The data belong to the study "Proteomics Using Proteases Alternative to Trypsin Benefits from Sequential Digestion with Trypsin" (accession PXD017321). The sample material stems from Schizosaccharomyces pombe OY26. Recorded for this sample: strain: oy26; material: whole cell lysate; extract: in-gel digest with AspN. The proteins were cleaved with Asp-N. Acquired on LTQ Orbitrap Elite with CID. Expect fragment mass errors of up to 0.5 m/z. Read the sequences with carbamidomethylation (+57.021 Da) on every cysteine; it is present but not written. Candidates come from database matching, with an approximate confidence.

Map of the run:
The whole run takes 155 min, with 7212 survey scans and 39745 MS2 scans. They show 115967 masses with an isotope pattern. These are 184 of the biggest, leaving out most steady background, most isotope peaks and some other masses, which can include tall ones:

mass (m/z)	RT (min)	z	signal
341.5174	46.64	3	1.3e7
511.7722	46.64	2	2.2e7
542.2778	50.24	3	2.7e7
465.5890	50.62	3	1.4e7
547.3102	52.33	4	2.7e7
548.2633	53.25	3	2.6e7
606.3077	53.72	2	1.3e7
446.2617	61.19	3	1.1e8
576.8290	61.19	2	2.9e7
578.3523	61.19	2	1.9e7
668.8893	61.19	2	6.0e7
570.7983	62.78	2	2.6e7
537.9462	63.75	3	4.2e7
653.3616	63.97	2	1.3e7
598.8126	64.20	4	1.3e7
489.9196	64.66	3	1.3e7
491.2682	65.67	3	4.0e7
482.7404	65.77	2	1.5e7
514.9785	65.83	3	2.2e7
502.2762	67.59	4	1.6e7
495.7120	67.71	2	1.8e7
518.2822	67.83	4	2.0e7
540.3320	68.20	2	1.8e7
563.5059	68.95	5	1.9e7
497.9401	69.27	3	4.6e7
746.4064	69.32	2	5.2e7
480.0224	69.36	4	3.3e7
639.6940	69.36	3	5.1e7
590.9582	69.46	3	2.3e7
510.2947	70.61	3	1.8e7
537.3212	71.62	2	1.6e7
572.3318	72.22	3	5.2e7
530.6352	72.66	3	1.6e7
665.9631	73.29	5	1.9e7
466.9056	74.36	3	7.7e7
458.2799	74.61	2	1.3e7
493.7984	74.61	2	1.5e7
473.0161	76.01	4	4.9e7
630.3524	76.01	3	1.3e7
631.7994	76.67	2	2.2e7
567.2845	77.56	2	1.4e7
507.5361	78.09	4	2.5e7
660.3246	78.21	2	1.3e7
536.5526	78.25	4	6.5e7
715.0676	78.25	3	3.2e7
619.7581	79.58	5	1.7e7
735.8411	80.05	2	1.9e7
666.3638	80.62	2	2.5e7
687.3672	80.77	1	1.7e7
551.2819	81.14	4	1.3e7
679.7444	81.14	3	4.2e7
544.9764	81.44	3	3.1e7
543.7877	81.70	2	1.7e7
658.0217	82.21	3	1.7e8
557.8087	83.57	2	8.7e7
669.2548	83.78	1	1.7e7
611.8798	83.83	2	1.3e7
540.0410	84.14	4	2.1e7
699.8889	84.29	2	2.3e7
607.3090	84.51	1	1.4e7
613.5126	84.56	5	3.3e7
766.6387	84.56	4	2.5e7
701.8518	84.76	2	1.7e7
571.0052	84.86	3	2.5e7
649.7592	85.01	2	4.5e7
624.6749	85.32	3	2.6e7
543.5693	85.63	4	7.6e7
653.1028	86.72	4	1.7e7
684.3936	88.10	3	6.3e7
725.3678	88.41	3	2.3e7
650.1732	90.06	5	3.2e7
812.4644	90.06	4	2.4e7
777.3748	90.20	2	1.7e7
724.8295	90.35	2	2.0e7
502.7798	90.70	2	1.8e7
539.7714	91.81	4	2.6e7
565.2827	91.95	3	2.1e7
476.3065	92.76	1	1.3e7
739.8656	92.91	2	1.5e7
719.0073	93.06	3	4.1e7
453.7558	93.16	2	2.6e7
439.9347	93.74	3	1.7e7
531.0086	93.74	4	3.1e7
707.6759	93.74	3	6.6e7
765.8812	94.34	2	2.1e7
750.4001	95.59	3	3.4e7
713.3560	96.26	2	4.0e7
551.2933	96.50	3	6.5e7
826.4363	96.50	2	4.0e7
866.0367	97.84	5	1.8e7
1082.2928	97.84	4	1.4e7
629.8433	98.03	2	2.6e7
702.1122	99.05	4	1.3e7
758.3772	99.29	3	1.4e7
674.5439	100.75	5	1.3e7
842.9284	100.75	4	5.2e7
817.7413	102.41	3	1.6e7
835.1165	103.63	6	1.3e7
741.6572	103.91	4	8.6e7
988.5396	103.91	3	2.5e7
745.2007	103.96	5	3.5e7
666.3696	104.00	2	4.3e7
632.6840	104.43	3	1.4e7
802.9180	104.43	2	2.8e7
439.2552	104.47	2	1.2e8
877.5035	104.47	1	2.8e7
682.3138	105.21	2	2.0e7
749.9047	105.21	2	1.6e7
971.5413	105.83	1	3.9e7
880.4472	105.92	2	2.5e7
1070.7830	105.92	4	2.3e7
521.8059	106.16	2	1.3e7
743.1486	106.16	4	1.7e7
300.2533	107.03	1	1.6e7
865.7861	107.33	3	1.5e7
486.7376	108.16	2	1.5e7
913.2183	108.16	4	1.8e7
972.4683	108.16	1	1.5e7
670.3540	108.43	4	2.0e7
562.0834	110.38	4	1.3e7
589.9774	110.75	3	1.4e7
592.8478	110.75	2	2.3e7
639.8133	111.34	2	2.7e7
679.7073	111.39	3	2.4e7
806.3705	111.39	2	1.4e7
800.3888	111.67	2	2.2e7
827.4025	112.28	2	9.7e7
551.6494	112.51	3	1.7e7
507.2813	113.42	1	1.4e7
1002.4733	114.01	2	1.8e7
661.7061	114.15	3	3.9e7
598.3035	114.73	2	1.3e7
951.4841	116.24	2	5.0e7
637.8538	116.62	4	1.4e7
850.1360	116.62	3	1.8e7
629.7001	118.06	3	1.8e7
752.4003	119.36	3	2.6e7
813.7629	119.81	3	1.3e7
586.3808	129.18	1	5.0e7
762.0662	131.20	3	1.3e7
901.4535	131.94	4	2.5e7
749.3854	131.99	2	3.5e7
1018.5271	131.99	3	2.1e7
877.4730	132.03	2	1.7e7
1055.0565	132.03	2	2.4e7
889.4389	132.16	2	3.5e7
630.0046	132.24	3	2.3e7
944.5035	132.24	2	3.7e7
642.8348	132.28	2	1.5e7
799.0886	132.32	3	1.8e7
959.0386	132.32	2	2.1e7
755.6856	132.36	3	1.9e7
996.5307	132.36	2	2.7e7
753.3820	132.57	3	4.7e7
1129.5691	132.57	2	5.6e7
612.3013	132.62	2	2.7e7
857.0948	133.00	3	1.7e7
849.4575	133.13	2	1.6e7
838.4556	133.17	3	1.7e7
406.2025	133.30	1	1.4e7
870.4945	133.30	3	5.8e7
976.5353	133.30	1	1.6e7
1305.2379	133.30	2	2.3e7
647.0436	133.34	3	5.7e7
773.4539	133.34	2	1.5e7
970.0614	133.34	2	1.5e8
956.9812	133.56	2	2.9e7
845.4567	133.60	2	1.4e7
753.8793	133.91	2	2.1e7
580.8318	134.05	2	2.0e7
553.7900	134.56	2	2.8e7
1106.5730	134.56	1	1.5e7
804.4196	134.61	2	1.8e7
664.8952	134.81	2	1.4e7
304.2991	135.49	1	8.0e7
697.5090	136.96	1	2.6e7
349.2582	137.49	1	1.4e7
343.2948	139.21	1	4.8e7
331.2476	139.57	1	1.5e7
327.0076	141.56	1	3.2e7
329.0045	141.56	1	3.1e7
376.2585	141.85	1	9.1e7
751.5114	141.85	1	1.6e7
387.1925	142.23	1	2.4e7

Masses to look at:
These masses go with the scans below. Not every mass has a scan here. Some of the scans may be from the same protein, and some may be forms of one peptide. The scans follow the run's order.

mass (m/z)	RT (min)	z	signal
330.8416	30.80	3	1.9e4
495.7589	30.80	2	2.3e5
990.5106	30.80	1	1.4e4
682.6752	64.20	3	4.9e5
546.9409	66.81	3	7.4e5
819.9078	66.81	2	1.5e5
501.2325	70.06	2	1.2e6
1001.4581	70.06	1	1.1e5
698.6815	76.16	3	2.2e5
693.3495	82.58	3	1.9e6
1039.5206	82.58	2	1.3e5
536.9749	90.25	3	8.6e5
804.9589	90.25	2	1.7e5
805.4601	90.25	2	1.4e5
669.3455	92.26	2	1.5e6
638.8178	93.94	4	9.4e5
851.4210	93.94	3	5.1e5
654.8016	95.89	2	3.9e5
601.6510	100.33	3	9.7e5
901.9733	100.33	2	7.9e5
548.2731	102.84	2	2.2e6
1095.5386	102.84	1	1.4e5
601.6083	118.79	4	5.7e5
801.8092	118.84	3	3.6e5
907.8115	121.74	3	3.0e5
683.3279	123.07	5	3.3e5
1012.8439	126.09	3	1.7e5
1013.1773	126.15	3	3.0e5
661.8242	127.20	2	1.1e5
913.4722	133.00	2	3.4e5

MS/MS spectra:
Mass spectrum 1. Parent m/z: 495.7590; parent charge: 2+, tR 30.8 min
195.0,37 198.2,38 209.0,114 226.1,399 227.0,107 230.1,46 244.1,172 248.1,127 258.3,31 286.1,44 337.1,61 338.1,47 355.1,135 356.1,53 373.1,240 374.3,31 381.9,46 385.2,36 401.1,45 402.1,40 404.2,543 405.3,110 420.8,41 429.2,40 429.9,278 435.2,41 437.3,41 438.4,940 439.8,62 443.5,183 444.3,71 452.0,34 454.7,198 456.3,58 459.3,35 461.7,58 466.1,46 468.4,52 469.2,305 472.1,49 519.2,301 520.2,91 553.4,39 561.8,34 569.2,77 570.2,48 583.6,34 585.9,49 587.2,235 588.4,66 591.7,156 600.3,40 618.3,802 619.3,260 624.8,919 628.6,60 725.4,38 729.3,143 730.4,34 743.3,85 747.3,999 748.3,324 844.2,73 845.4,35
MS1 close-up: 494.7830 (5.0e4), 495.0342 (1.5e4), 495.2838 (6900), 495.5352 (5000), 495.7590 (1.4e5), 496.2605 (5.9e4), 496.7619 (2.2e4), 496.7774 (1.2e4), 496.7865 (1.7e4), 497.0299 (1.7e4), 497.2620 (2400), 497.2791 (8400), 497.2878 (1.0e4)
Top hit: DKEVDGVTK
Chance of being right: 99%
Also possible: none in contention
Assigned peaks: 226.1 -> b2-H2O; 230.1 -> y2-H2O; 244.1 -> b2; 248.1 -> y2; 355.1 -> b3-H2O; 373.1 -> b3; 404.2 -> y4; 405.3 -> y4+i; 438.4 -> y8²⁺; 519.2 -> y5; 520.2 -> y5+i; 569.2 -> b5-H2O; 587.2 -> b5; 588.4 -> b5+i; 600.3 -> y6-H2O; 618.3 -> y6; 619.3 -> y6+i; 725.4 -> b7-H2O; 729.3 -> y7-H2O; 743.3 -> b7; 747.3 -> y7; 748.3 -> y7+i

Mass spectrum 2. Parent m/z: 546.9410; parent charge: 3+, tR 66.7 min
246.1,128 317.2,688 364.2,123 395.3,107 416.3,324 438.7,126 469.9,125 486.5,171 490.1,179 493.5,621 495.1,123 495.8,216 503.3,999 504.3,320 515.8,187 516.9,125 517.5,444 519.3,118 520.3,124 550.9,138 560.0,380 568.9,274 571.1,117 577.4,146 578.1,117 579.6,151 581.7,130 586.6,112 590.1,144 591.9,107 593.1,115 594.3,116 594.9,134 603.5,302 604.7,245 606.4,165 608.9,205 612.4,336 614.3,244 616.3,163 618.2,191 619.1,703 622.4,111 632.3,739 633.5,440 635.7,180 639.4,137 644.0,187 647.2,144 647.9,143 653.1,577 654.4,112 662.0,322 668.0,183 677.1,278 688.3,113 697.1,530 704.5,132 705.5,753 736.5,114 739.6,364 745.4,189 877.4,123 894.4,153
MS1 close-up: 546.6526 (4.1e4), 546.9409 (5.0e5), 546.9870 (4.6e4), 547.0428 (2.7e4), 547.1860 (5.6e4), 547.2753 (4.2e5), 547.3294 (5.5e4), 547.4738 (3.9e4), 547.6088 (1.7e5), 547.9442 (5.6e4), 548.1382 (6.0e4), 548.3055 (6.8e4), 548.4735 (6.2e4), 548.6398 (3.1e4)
Top hit: DNGSGKSTFLESVAAR
Chance of being right: 99%
Also possible: none in contention
Assigned peaks: 246.1 -> y2; 317.2 -> y3; 416.3 -> y4; 503.3 -> y5; 568.9 -> b11²⁺; 612.4 -> b12²⁺; 614.3 -> y6-H2O; 632.3 -> y6; 662.0 -> b13²⁺; 677.1 -> y13²⁺; 705.5 -> y14²⁺; 745.4 -> y7; 894.4 -> b9

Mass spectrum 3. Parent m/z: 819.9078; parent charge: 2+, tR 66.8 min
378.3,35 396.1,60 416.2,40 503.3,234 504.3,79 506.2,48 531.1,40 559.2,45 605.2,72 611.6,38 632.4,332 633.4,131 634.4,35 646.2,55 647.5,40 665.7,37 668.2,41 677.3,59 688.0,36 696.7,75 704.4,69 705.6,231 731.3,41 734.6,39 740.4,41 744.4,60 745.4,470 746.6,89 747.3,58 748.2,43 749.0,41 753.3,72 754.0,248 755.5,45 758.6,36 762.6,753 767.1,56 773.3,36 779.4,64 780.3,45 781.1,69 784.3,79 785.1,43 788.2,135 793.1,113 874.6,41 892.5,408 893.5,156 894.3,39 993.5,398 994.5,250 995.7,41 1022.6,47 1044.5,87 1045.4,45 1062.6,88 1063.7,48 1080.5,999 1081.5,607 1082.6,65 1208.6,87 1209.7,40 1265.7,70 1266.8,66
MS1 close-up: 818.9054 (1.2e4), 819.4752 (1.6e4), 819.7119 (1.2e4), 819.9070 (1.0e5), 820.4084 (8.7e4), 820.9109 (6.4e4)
Same neutral mass as scan 2, at another charge and at about the same time. Shared peaks include scan 2's y4, y5, y6, y7 and y14²⁺.
Top hit: DNGSGKSTFLESVAAR
Chance of being right: 99%
Also possible: none in contention
Assigned peaks: 416.2 -> y4; 503.3 -> y5; 504.3 -> y5+i; 559.2 -> b6; 632.4 -> y6; 646.2 -> b7; 705.6 -> y14²⁺; 745.4 -> y7; 747.3 -> b8; 762.6 -> y15²⁺; 892.5 -> y8; 893.5 -> y8+i; 993.5 -> y9; 994.5 -> y9+i; 1062.6 -> y10-H2O; 1063.7 -> y10-H2O+i; 1080.5 -> y10; 1081.5 -> y10+i; 1208.6 -> y11; 1209.7 -> y11+i; 1265.7 -> y12; 1266.8 -> y12+i

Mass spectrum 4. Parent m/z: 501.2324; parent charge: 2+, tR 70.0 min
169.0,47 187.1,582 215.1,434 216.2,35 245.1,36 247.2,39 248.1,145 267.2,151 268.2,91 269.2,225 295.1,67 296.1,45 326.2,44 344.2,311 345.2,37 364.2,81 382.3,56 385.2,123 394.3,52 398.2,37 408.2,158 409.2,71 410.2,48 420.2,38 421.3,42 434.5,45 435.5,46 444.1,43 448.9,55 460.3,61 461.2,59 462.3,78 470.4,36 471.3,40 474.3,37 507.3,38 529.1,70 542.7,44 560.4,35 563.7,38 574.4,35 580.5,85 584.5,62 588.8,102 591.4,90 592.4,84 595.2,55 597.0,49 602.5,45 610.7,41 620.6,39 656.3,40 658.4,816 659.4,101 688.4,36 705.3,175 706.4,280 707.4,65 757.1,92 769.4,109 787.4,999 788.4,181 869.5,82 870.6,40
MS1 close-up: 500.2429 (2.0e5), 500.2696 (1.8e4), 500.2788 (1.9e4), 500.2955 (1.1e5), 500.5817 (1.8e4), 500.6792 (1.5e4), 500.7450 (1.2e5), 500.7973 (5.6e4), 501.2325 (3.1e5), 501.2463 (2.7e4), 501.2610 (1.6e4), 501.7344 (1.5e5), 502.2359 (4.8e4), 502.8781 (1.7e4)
Top hit: DVEYPEHI
Chance of being right: 99%
Also possible: none in contention
Assigned peaks: 187.1 -> a2; 215.1 -> b2; 248.1 -> y4²⁺; 269.2 -> y2; 326.2 -> b3-H2O; 344.2 -> b3; 385.2 -> y6-H2O²⁺; 398.2 -> y3; 507.3 -> b4; 658.4 -> y5; 659.4 -> y5+i; 705.3 -> a6; 769.4 -> y6-H2O; 787.4 -> y6; 788.4 -> y6+i

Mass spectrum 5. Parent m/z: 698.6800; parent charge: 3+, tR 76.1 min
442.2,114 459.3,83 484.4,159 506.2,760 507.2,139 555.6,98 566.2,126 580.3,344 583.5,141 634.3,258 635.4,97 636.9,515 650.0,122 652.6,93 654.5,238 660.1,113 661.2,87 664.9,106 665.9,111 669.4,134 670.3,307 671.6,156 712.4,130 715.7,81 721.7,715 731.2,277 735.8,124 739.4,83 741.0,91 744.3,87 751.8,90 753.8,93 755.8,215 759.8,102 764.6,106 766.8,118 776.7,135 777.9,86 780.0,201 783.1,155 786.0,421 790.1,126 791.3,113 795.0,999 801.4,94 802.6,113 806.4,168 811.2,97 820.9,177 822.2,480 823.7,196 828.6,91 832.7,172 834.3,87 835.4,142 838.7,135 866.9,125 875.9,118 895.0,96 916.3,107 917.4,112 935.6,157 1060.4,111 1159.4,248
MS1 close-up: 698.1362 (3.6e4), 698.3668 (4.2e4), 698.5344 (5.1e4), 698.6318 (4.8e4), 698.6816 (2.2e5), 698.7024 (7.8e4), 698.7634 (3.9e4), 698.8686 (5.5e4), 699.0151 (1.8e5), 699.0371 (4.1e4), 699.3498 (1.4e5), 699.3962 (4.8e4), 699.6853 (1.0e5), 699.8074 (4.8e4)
Top hit: DPIFERSASGVLTSQPM(ox)SR
Chance of being right: 99%
Also possible: none in contention
Assigned peaks: 506.2 -> y4; 507.2 -> y4+i; 580.3 -> b11²⁺; 634.3 -> y5; 635.4 -> y5+i; 636.9 -> b12²⁺; 731.2 -> b14²⁺; 786.0 -> b15-H2O²⁺; 795.0 -> b15²⁺; 822.2 -> y7; 916.3 -> b8; 917.4 -> y8-H2O or b17²⁺; 935.6 -> y8; 1060.4 -> b10

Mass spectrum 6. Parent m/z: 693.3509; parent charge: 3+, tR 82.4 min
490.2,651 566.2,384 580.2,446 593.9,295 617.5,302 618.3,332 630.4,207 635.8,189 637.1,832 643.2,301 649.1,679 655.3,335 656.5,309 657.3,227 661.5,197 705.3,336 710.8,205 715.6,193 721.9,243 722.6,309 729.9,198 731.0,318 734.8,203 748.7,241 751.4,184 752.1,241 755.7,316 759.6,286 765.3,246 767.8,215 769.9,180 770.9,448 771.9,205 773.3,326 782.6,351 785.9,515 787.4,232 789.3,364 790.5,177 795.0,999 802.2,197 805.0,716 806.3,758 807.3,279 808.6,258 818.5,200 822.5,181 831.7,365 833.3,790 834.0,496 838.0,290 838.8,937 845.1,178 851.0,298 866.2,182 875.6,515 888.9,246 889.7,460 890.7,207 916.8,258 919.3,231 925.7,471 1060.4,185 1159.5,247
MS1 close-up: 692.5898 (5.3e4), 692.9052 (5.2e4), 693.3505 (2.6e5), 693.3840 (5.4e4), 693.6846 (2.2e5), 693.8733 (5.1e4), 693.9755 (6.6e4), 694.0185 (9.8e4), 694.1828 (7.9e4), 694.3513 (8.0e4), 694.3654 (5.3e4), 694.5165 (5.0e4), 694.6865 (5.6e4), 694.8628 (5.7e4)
Compared with scan 5, the neutral mass is about 15.99 Da lighter. Recurring here: that scan's b10, b11²⁺, b12²⁺, b14²⁺ and b15²⁺. Shifted by that mass: that scan's y4 to 490.2, y5 to 618.3, y7 to 806.3, y8 to 919.3.
Top hit: DPIFERSASGVLTSQPMSR
Chance of being right: 90%
Also possible: none in contention
Assigned peaks: 490.2 -> y4; 580.2 -> b11²⁺; 617.5 -> y12²⁺; 618.3 -> y5; 637.1 -> b12²⁺; 655.3 -> y18³⁺; 705.3 -> y6; 721.9 -> b14-H2O²⁺; 731.0 -> b14²⁺; 795.0 -> b15²⁺; 806.3 -> y7; 807.3 -> y7+i; 919.3 -> y8; 1060.4 -> b10; 1159.5 -> b11

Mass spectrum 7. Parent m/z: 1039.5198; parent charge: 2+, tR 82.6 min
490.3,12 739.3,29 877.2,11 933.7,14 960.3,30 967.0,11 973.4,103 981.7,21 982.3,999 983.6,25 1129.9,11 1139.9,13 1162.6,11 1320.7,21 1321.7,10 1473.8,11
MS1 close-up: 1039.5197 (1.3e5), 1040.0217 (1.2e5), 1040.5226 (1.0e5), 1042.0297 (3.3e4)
Top hit: DPIFERSASGVLTSQPMSR
Chance of being right: 90%
Also possible: none in contention
Assigned peaks: 490.3 -> y4; 739.3 -> y14²⁺; 973.4 -> y18-H2O²⁺; 982.3 -> y18²⁺; 1320.7 -> y13; 1321.7 -> y13+i

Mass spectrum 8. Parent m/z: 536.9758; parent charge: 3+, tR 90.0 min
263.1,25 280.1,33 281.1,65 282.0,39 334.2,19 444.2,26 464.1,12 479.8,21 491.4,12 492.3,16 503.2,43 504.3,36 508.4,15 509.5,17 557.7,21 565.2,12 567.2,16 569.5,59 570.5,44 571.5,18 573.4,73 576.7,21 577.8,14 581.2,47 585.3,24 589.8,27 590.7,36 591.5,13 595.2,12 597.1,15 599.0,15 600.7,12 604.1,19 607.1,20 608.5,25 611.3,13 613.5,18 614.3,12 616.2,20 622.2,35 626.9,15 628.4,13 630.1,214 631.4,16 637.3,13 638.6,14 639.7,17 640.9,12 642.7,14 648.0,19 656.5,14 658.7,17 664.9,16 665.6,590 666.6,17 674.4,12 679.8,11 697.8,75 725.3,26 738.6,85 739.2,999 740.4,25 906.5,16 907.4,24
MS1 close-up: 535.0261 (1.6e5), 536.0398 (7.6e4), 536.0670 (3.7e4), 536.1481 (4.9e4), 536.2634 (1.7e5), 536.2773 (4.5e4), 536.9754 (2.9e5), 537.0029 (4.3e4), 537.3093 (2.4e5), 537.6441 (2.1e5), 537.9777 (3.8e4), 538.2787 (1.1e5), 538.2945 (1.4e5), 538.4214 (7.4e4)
Top hit: DEVRKLPPPIIAFN
Chance of being right: 99%
Also possible: none in contention
Assigned peaks: 263.1 -> y2-NH3; 280.1 -> y2; 573.4 -> b10²⁺; 630.1 -> b11²⁺; 665.6 -> b12²⁺; 738.6 -> y13-H2O²⁺; 739.2 -> b13²⁺

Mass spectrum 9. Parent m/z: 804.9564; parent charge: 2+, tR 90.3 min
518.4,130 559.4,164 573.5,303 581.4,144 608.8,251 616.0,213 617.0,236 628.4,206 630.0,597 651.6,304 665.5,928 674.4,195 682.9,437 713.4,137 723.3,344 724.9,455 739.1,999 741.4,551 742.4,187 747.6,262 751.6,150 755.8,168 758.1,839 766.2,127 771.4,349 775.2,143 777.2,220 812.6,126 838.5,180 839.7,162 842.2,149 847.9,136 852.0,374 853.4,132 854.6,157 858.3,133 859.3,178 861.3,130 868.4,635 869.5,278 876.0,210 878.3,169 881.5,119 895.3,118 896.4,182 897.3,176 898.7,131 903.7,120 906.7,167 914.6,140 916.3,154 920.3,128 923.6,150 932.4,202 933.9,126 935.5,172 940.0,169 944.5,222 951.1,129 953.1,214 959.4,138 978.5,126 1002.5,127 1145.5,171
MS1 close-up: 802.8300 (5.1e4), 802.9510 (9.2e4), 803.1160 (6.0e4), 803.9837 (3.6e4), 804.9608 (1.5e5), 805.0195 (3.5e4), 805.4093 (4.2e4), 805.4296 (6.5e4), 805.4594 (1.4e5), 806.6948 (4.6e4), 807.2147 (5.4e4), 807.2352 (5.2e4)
The same neutral mass as scan 8, in a different charge state and at about the same time. Shared peaks include that scan's b10²⁺, b11²⁺, b12²⁺ and b13²⁺.
Top hit: DEVRKLPPPIIAFN
Chance of being right: 99%
Also possible: none in contention
Assigned peaks: 573.5 -> b10²⁺; 628.4 -> b5; 630.0 -> b11²⁺; 665.5 -> b12²⁺; 674.4 -> y6; 682.9 -> y12²⁺; 713.4 -> a6; 723.3 -> b6-H2O; 739.1 -> b13²⁺; 741.4 -> b6; 742.4 -> b6+i; 747.6 -> y13²⁺; 771.4 -> y7; 838.5 -> b7; 868.4 -> y8; 869.5 -> y8+i; 935.5 -> b8; 1145.5 -> b10

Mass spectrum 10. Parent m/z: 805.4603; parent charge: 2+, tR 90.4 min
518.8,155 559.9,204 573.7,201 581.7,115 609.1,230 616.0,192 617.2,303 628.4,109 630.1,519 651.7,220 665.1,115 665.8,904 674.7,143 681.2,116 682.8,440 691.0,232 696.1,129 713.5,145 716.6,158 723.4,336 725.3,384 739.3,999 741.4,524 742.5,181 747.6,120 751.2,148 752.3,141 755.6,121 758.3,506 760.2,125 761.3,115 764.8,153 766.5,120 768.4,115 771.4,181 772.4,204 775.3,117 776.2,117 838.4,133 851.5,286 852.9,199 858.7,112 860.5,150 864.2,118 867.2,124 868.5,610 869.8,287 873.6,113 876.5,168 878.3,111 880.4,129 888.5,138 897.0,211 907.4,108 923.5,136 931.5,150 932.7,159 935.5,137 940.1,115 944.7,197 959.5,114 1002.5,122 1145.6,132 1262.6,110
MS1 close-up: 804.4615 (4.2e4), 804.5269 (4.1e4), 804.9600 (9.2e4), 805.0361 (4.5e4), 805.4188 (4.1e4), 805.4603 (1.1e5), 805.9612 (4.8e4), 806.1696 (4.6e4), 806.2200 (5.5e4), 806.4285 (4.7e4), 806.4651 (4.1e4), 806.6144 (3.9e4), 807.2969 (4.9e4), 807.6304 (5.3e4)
Top hit: DEVRKLPPPIIAFN as its M+1 isotope
Chance of being right: 99%
Also possible: none in contention
Assigned peaks: 628.4 -> b5; 630.1 -> b11²⁺; 682.8 -> y12²⁺; 713.5 -> a6; 723.4 -> b6-H2O; 739.3 -> b13²⁺; 741.4 -> b6; 742.5 -> b6+i; 747.6 -> y13²⁺; 771.4 -> y7; 838.4 -> b7; 868.5 -> y8; 935.5 -> b8; 1145.6 -> b10

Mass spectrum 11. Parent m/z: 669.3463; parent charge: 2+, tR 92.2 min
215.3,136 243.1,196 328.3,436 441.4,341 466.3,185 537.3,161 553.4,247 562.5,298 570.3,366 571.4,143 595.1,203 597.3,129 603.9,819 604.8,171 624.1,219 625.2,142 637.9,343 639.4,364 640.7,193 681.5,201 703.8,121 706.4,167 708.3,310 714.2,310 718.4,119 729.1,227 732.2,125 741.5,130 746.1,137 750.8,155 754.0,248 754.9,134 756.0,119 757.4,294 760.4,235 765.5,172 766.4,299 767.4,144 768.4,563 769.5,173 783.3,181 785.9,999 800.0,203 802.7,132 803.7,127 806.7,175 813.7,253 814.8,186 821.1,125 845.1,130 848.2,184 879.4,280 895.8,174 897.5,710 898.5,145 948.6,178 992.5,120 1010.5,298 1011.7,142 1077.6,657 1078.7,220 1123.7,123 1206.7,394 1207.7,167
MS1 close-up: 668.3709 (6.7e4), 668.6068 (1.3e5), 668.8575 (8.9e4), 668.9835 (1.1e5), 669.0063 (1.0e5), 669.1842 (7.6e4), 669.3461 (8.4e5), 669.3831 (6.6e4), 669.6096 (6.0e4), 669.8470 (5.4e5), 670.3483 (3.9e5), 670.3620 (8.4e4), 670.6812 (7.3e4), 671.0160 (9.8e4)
Top hit: DVLLESKYEEL
Chance of being right: 99%
Also possible: none in contention
Assigned peaks: 215.3 -> b2; 328.3 -> b3; 441.4 -> b4; 553.4 -> y4; 562.5 -> y9²⁺; 570.3 -> b5; 571.4 -> b5+i; 603.9 -> b10²⁺; 639.4 -> b6-H2O; 681.5 -> y5; 768.4 -> y6; 769.5 -> y6+i; 897.5 -> y7; 898.5 -> y7+i; 948.6 -> b8; 992.5 -> y8-H2O; 1010.5 -> y8; 1011.7 -> y8+i; 1077.6 -> b9; 1078.7 -> b9+i; 1123.7 -> y9; 1206.7 -> b10; 1207.7 -> b10+i

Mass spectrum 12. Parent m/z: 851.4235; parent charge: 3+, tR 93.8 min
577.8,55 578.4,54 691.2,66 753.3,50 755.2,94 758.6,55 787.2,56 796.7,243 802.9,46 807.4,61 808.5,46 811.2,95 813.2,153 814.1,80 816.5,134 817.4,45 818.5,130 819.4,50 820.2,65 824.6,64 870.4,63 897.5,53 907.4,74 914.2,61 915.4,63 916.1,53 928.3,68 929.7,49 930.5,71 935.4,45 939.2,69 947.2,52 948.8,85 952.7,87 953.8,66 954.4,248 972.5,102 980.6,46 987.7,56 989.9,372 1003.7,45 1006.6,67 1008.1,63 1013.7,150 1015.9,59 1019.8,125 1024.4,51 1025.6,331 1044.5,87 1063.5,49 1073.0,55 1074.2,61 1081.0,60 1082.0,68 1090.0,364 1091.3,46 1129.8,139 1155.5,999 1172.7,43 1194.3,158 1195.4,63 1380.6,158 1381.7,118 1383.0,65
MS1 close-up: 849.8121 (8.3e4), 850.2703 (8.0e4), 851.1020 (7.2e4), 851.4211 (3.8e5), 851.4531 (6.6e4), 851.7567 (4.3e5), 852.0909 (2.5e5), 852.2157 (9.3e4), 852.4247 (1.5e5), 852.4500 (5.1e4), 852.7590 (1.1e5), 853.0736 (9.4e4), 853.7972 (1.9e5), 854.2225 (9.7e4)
Top hit: DKMEAAGLVEKPEPPRQFSFEF
Chance of being right: 99%
Also possible: none in contention
Assigned peaks: 755.2 -> y12²⁺; 796.7 -> b21³⁺ or b15²⁺; 813.2 -> y21³⁺; 816.5 -> b8; 817.4 -> b8+i; 897.5 -> b9-H2O; 915.4 -> b9; 939.2 -> b17²⁺; 954.4 -> y16²⁺; 989.9 -> y17²⁺; 1044.5 -> b10; 1090.0 -> y19²⁺; 1129.8 -> b20²⁺; 1155.5 -> y20²⁺; 1172.7 -> b11; 1194.3 -> b21²⁺; 1380.6 -> y11; 1381.7 -> y11+i

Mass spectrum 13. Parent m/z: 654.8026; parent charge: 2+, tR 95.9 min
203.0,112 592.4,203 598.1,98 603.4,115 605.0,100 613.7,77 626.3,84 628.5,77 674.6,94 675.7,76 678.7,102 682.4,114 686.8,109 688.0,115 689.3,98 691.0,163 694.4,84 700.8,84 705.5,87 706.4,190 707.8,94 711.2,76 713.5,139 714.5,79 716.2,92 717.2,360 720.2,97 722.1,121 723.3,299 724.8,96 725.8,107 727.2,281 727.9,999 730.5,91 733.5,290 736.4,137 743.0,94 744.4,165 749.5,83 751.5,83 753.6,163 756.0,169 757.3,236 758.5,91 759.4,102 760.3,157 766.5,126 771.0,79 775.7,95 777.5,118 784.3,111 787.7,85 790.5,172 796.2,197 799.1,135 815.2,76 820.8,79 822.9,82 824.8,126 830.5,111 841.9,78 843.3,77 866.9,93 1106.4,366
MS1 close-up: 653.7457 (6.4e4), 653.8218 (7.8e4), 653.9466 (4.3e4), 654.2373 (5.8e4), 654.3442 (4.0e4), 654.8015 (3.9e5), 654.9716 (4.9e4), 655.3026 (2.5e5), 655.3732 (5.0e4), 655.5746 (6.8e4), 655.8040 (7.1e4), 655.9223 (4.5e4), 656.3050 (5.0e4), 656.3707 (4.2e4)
Top hit: DSYLLNAEAEPS
Chance of being right: 98%
Also possible: none in contention
Assigned peaks: 203.0 -> y2 or b2; 592.4 -> b5; 603.4 -> y6; 689.3 -> b6-NH3; 706.4 -> b6; 717.2 -> y7; 759.4 -> b7-H2O; 777.5 -> b7; 830.5 -> y8; 1106.4 -> y10

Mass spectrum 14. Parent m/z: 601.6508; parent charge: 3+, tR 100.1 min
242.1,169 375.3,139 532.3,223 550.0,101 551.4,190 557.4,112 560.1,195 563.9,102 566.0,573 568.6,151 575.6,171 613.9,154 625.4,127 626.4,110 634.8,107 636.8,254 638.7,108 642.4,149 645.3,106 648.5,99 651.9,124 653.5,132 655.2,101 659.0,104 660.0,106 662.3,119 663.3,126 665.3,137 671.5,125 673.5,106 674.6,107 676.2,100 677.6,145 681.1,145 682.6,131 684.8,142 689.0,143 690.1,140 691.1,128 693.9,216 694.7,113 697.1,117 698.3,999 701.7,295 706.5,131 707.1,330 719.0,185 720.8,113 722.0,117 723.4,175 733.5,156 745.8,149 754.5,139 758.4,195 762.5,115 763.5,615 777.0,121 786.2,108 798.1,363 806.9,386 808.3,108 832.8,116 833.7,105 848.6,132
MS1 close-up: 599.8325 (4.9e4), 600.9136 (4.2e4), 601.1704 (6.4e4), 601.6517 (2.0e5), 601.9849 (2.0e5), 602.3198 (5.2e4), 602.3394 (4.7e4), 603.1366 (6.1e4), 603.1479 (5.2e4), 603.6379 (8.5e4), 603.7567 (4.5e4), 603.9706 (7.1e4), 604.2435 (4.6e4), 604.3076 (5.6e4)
Top hit: DKVQKLEAEIEELSTA
Chance of being right: 90%
Also possible: none in contention
Assigned peaks: 642.4 -> b11²⁺; 698.3 -> b12-H2O²⁺ or b12-NH3²⁺; 707.1 -> b12²⁺; 762.5 -> y7; 763.5 -> b13²⁺; 798.1 -> b14-H2O²⁺; 806.9 -> b14²⁺

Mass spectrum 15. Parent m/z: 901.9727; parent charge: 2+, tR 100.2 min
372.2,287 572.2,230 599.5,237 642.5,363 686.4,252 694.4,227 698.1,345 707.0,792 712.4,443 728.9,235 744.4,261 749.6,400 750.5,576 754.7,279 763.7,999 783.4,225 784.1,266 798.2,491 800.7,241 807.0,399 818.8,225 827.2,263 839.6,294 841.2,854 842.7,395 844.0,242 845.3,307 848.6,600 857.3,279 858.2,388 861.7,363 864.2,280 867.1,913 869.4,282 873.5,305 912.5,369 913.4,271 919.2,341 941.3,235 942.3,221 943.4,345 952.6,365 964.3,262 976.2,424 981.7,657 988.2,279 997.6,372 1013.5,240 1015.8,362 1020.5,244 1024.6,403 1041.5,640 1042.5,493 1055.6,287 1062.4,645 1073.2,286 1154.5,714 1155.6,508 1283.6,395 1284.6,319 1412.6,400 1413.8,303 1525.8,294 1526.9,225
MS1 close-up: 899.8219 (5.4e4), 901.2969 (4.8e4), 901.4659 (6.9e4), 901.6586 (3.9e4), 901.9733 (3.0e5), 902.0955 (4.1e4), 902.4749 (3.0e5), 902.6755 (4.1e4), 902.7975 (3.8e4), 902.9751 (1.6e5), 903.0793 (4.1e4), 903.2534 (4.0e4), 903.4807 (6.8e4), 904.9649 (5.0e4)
Same neutral mass as scan 14, in a different charge state and at about the same time. The peaks in common include that scan's b11²⁺, b12²⁺ and b14²⁺.
Top hit: DKVQKLEAEIEELSTA
Chance of being right: 99%
Also possible: none in contention
Assigned peaks: 599.5 -> b5; 642.5 -> b11²⁺; 694.4 -> b6-H2O; 707.0 -> b12²⁺; 712.4 -> b6; 807.0 -> b14²⁺; 841.2 -> b7; 857.3 -> b15²⁺; 912.5 -> b8; 913.4 -> b8+i; 1013.5 -> a9; 1041.5 -> b9; 1042.5 -> b9+i; 1154.5 -> b10; 1155.6 -> b10+i; 1283.6 -> b11; 1284.6 -> b11+i; 1412.6 -> b12; 1413.8 -> b12+i; 1525.8 -> b13; 1526.9 -> b13+i

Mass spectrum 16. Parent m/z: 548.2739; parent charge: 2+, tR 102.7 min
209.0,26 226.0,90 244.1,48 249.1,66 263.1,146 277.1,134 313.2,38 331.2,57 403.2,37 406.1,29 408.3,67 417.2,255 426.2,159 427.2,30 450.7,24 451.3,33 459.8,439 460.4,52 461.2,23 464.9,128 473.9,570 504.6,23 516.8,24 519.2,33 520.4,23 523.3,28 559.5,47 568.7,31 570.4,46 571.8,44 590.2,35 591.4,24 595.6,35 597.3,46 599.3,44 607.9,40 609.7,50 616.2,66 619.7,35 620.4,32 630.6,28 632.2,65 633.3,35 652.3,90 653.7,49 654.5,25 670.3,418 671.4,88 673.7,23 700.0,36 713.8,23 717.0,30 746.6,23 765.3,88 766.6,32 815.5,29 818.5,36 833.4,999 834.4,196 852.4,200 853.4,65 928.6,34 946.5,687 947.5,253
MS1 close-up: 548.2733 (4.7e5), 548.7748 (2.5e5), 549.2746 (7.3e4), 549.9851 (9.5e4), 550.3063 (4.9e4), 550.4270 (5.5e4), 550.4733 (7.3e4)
Top hit: DKSPLEYIM
Chance of being right: 99%
Also possible: none in contention
Assigned peaks: 226.0 -> b2-H2O; 244.1 -> b2; 263.1 -> y2; 313.2 -> b3-H2O; 331.2 -> b3; 417.2 -> b7²⁺; 426.2 -> y3; 427.2 -> y3+i; 464.9 -> b8-H2O²⁺; 473.9 -> b8²⁺; 523.3 -> b5-H2O; 652.3 -> b6-H2O; 670.3 -> b6; 671.4 -> b6+i; 765.3 -> y6; 833.4 -> b7; 852.4 -> y7; 853.4 -> y7+i; 946.5 -> b8; 947.5 -> b8+i

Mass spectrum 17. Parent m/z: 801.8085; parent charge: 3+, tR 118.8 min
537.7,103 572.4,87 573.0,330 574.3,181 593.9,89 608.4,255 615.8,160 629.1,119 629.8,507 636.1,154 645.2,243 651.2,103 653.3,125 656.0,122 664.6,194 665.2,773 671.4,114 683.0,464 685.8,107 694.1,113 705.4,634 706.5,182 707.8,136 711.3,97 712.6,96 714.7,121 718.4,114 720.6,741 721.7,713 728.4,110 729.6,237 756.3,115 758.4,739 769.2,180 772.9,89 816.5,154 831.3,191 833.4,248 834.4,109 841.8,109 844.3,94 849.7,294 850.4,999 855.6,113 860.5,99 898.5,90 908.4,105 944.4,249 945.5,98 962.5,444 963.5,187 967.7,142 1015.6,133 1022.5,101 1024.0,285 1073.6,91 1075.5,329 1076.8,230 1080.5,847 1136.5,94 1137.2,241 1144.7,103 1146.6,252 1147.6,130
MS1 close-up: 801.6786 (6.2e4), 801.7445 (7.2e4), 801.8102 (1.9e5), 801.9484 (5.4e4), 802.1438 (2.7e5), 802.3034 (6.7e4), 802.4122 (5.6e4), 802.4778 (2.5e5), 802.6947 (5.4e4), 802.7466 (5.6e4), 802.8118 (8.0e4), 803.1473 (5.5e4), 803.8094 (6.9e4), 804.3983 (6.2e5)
Top hit: DGLKSRVVFAALALEQPHILLL
Chance of being right: 99%
Also possible: none in contention
Assigned peaks: 573.0 -> b11²⁺; 608.4 -> y5; 629.8 -> b12²⁺; 665.2 -> b13²⁺; 683.0 -> b19³⁺; 705.4 -> y6; 706.5 -> y6+i; 720.6 -> b20³⁺; 728.4 -> a7; 756.3 -> b7; 758.4 -> b21³⁺; 833.4 -> y7; 834.4 -> y7+i; 850.4 -> b16²⁺; 898.5 -> b17²⁺; 962.5 -> y8; 963.5 -> y8+i; 1073.6 -> b10; 1075.5 -> y9; 1080.5 -> b20²⁺; 1144.7 -> y21²⁺ or b11; 1146.6 -> y10; 1147.6 -> y10+i

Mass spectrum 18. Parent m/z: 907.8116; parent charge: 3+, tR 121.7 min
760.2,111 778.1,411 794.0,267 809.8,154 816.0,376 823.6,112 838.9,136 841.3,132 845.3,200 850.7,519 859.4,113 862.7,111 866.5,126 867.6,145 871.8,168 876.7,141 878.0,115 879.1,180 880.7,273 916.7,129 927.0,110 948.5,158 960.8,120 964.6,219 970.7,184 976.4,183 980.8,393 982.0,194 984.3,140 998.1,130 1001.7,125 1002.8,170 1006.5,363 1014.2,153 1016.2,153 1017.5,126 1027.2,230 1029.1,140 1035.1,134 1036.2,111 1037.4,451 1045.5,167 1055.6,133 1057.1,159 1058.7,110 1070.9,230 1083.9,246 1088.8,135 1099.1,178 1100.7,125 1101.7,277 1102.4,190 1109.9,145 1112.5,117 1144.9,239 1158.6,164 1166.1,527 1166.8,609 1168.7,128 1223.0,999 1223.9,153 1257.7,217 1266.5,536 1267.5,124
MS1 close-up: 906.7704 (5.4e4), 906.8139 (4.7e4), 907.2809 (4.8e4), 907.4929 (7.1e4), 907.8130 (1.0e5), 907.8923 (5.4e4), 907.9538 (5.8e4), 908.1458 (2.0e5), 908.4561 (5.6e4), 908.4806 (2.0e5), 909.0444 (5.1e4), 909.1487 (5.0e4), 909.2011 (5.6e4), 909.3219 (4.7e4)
Compared with scan 14, this peptide measures about 918.48 Da heavier. Moved by the same mass, divided by the ion's charge: that scan's b11²⁺ to 1101.7 (b19²⁺ here), b13²⁺ to 1223.0 (b21²⁺ here), b14²⁺ to 1266.5 (b22²⁺ here).
Top hit: DYIIQSAKDKVQKLEAEIEELSTA
Chance of being right: 90%
Also possible: none in contention
Assigned peaks: 816.0 -> b14²⁺; 880.7 -> b15²⁺; 980.8 -> b17²⁺; 1001.7 -> y18²⁺; 1037.4 -> b18²⁺; 1101.7 -> b19²⁺; 1166.1 -> b20²⁺ or y21²⁺; 1223.0 -> b21²⁺; 1266.5 -> b22²⁺

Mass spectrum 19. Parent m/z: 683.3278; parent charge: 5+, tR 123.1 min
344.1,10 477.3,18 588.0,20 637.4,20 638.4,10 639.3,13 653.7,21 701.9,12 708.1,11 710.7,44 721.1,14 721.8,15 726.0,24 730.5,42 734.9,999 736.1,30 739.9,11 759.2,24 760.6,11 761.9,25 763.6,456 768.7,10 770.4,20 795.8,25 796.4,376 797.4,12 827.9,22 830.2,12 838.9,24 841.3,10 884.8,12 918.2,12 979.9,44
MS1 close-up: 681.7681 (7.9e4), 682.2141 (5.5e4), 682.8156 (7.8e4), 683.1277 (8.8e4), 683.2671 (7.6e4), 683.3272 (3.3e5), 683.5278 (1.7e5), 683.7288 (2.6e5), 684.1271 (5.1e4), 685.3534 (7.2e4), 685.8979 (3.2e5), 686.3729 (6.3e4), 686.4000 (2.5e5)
Top hit: DDMDPSTFEAKAAMILHGLGFTQEMMAKPTK as its M+1 isotope
Chance of being right: 75%
Also possible: another sequence or form (confidence 25%)
Assigned peaks: 726.0 -> y20³⁺; 838.9 -> y15²⁺

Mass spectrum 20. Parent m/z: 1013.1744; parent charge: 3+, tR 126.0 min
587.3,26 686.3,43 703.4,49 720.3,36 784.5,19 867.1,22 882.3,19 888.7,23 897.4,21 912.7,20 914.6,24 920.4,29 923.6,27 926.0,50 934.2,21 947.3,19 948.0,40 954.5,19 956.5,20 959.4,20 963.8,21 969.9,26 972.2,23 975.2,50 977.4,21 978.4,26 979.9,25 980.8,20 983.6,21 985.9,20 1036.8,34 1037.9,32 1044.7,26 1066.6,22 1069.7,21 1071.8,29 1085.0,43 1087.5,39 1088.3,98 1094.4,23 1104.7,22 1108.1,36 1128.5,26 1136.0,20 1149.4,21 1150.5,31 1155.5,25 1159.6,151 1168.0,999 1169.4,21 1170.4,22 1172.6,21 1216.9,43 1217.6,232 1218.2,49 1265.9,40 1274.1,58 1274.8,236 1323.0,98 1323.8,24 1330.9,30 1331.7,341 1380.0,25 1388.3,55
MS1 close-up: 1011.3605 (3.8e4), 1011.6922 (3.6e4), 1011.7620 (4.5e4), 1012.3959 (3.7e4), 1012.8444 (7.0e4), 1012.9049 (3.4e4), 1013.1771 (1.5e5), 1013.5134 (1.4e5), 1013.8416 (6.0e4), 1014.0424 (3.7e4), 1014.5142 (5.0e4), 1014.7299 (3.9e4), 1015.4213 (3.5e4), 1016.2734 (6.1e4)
Top hit: DFLNNVCTN(deam)IIDLTSKKQLVYYGGNF
Chance of being right: 70%
Also possible: DFLNNVCTNIIDLTSKKQ(deam)LVYYGGNF (confidence 15%); another sequence or form (confidence 15%)
The site of the modification is ambiguous.
Assigned peaks, taking the likeliest candidate: 587.3 -> b5-NH3; 703.4 -> b6; 720.3 -> y6; 867.1 -> y15²⁺; 923.6 -> y16²⁺; 1088.3 -> y19²⁺; 1159.6 -> b20²⁺; 1168.0 -> y20²⁺; 1217.6 -> y21²⁺; 1274.8 -> y22²⁺; 1323.0 -> b22²⁺; 1331.7 -> y23²⁺; 1388.3 -> y24²⁺

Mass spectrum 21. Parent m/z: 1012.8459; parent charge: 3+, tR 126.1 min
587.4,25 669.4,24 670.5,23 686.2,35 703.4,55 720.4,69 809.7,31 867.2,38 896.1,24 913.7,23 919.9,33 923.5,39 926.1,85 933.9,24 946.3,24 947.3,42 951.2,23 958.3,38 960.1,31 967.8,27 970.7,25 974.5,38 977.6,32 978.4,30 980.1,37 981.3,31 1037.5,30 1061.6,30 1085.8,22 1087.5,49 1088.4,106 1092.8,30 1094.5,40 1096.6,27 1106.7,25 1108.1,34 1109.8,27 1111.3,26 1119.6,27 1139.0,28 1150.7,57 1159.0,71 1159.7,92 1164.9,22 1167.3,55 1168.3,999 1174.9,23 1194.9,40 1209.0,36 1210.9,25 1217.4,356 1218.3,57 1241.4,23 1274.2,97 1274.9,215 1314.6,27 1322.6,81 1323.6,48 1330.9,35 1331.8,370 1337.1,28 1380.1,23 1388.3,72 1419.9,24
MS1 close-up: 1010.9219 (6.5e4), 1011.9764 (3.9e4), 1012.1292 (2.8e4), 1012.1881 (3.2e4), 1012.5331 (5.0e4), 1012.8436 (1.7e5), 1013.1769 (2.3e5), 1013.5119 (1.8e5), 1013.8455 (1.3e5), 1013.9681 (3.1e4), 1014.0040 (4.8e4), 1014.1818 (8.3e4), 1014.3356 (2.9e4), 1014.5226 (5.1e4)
Top hit: DFLNNVCTNIIDLTSKKQLVYYGGNF
Chance of being right: 99%
Also possible: none in contention
Assigned peaks: 703.4 -> b6; 720.4 -> y6; 923.5 -> y16²⁺; 1217.4 -> y21²⁺; 1274.2 -> y22²⁺

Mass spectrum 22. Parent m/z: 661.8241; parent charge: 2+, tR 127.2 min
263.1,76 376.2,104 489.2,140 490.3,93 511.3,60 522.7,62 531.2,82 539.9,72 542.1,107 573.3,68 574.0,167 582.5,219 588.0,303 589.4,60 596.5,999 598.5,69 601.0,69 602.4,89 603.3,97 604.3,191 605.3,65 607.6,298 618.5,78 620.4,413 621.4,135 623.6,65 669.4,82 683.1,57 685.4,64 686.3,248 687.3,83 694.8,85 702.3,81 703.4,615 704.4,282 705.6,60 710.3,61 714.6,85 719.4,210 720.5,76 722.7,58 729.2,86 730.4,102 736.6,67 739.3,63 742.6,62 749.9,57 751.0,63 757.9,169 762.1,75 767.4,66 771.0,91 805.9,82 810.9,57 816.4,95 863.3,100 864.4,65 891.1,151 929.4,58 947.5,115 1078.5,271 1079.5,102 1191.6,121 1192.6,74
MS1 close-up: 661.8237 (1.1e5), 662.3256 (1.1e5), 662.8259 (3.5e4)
Top hit: DFLNNVCTNII
Chance of being right: 99%
Also possible: none in contention
Assigned peaks: 263.1 -> b2; 376.2 -> b3; 490.3 -> b4; 602.4 -> y5-H2O; 603.3 -> y5-NH3; 604.3 -> b5; 605.3 -> b5+i; 620.4 -> y5; 621.4 -> y5+i; 685.4 -> b6-H2O; 686.3 -> b6-NH3; 687.3 -> b6-NH3+i; 703.4 -> b6; 704.4 -> b6+i; 719.4 -> y6; 720.5 -> y6+i; 816.4 -> y7-NH3; 863.3 -> b7; 864.4 -> b7+i; 929.4 -> y8-H2O; 947.5 -> y8; 1078.5 -> b9; 1079.5 -> b9+i; 1191.6 -> b10; 1192.6 -> b10+i

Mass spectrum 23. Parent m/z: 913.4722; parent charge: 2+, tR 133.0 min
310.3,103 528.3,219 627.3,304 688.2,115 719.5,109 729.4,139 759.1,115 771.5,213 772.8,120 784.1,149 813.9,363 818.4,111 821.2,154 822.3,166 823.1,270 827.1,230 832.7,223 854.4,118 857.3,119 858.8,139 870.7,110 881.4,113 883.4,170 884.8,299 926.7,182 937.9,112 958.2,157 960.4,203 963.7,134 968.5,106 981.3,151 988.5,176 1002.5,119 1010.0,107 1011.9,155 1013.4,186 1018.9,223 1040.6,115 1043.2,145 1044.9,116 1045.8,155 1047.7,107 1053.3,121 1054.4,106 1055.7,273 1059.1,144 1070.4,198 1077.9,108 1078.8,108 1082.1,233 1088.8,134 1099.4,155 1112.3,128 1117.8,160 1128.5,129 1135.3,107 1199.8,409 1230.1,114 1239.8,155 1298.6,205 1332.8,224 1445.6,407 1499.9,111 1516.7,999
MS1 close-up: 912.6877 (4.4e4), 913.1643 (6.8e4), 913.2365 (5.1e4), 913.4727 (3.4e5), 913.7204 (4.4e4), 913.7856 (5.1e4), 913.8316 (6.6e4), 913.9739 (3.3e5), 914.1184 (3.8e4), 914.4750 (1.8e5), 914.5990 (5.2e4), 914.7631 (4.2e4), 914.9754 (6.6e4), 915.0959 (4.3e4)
Top hit: DLEAVVWLENYLAKY
Chance of being right: 99%
Also possible: none in contention
Assigned peaks: 310.3 -> y2; 528.3 -> b5; 627.3 -> b6; 771.5 -> y6; 883.4 -> y7-NH3; 926.7 -> b8; 1013.4 -> y8; 1055.7 -> b9; 1199.8 -> y9; 1298.6 -> y10; 1332.8 -> b11; 1445.6 -> b12; 1516.7 -> b13

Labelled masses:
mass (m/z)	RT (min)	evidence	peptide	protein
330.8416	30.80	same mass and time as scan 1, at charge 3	DKEVDGVTK	SPBC16H5.08c
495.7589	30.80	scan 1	DKEVDGVTK	SPBC16H5.08c
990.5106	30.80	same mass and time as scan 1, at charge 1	DKEVDGVTK	SPBC16H5.08c
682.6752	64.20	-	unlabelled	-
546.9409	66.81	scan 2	DNGSGKSTFLESVAAR	SPBC16H5.08c
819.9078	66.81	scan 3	DNGSGKSTFLESVAAR	SPBC16H5.08c
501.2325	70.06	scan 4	DVEYPEHI	SPBC16H5.08c
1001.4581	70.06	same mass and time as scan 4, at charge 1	DVEYPEHI	SPBC16H5.08c
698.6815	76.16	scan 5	DPIFERSASGVLTSQPM(ox)SR	SPBC16H5.08c
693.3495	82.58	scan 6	DPIFERSASGVLTSQPMSR	SPBC16H5.08c
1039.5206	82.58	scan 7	DPIFERSASGVLTSQPMSR	SPBC16H5.08c
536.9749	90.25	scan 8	DEVRKLPPPIIAFN	SPBC16H5.08c
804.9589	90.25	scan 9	DEVRKLPPPIIAFN	SPBC16H5.08c
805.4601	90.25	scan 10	DEVRKLPPPIIAFN as its M+1 isotope	SPBC16H5.08c
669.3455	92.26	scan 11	DVLLESKYEEL	SPBC16H5.08c
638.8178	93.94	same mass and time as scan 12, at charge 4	DKMEAAGLVEKPEPPRQFSFEF	SPBC16H5.08c
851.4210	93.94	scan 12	DKMEAAGLVEKPEPPRQFSFEF	SPBC16H5.08c
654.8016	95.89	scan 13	DSYLLNAEAEPS	SPBC16H5.08c
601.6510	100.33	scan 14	DKVQKLEAEIEELSTA	SPBC16H5.08c
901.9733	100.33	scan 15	DKVQKLEAEIEELSTA	SPBC16H5.08c
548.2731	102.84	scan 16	DKSPLEYIM	SPBC16H5.08c
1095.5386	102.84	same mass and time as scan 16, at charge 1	DKSPLEYIM	SPBC16H5.08c
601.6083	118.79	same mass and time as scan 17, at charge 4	DGLKSRVVFAALALEQPHILLL	SPBC16H5.08c
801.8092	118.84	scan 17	DGLKSRVVFAALALEQPHILLL	SPBC16H5.08c
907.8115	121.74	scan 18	DYIIQSAKDKVQKLEAEIEELSTA	SPBC16H5.08c
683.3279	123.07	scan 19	DDMDPSTFEAKAAMILHGLGFTQEMMAKPTK as its M+1 isotope (uncertain)	SPBC16H5.08c, if the peptide is right
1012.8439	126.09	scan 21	DFLNNVCTNIIDLTSKKQLVYYGGNF	SPBC16H5.08c
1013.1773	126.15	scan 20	DFLNNVCTN(deam)IIDLTSKKQLVYYGGNF (site uncertain)	SPBC16H5.08c
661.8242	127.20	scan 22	DFLNNVCTNII	SPBC16H5.08c
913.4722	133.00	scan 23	DLEAVVWLENYLAKY	SPBC16H5.08c

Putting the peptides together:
- Scans 1, 2, 3, 4, 5, 6, 7, 8, 9, 10, 11, 12, 13, 14, 15, 16, 17, 18, 20, 21, 22 and 23: 15 peptides of Uncharacterized ABC transporter ATP-binding protein C16H5.08c (SPBC16H5.08c, O42943). These scans cover residues 39-47, 56-74, 109-144, 150-173, 178-188, 252-266, 278-303, 356-391, 469-477 and 515-536 of its 618 residues. Scan 19 may belong here too.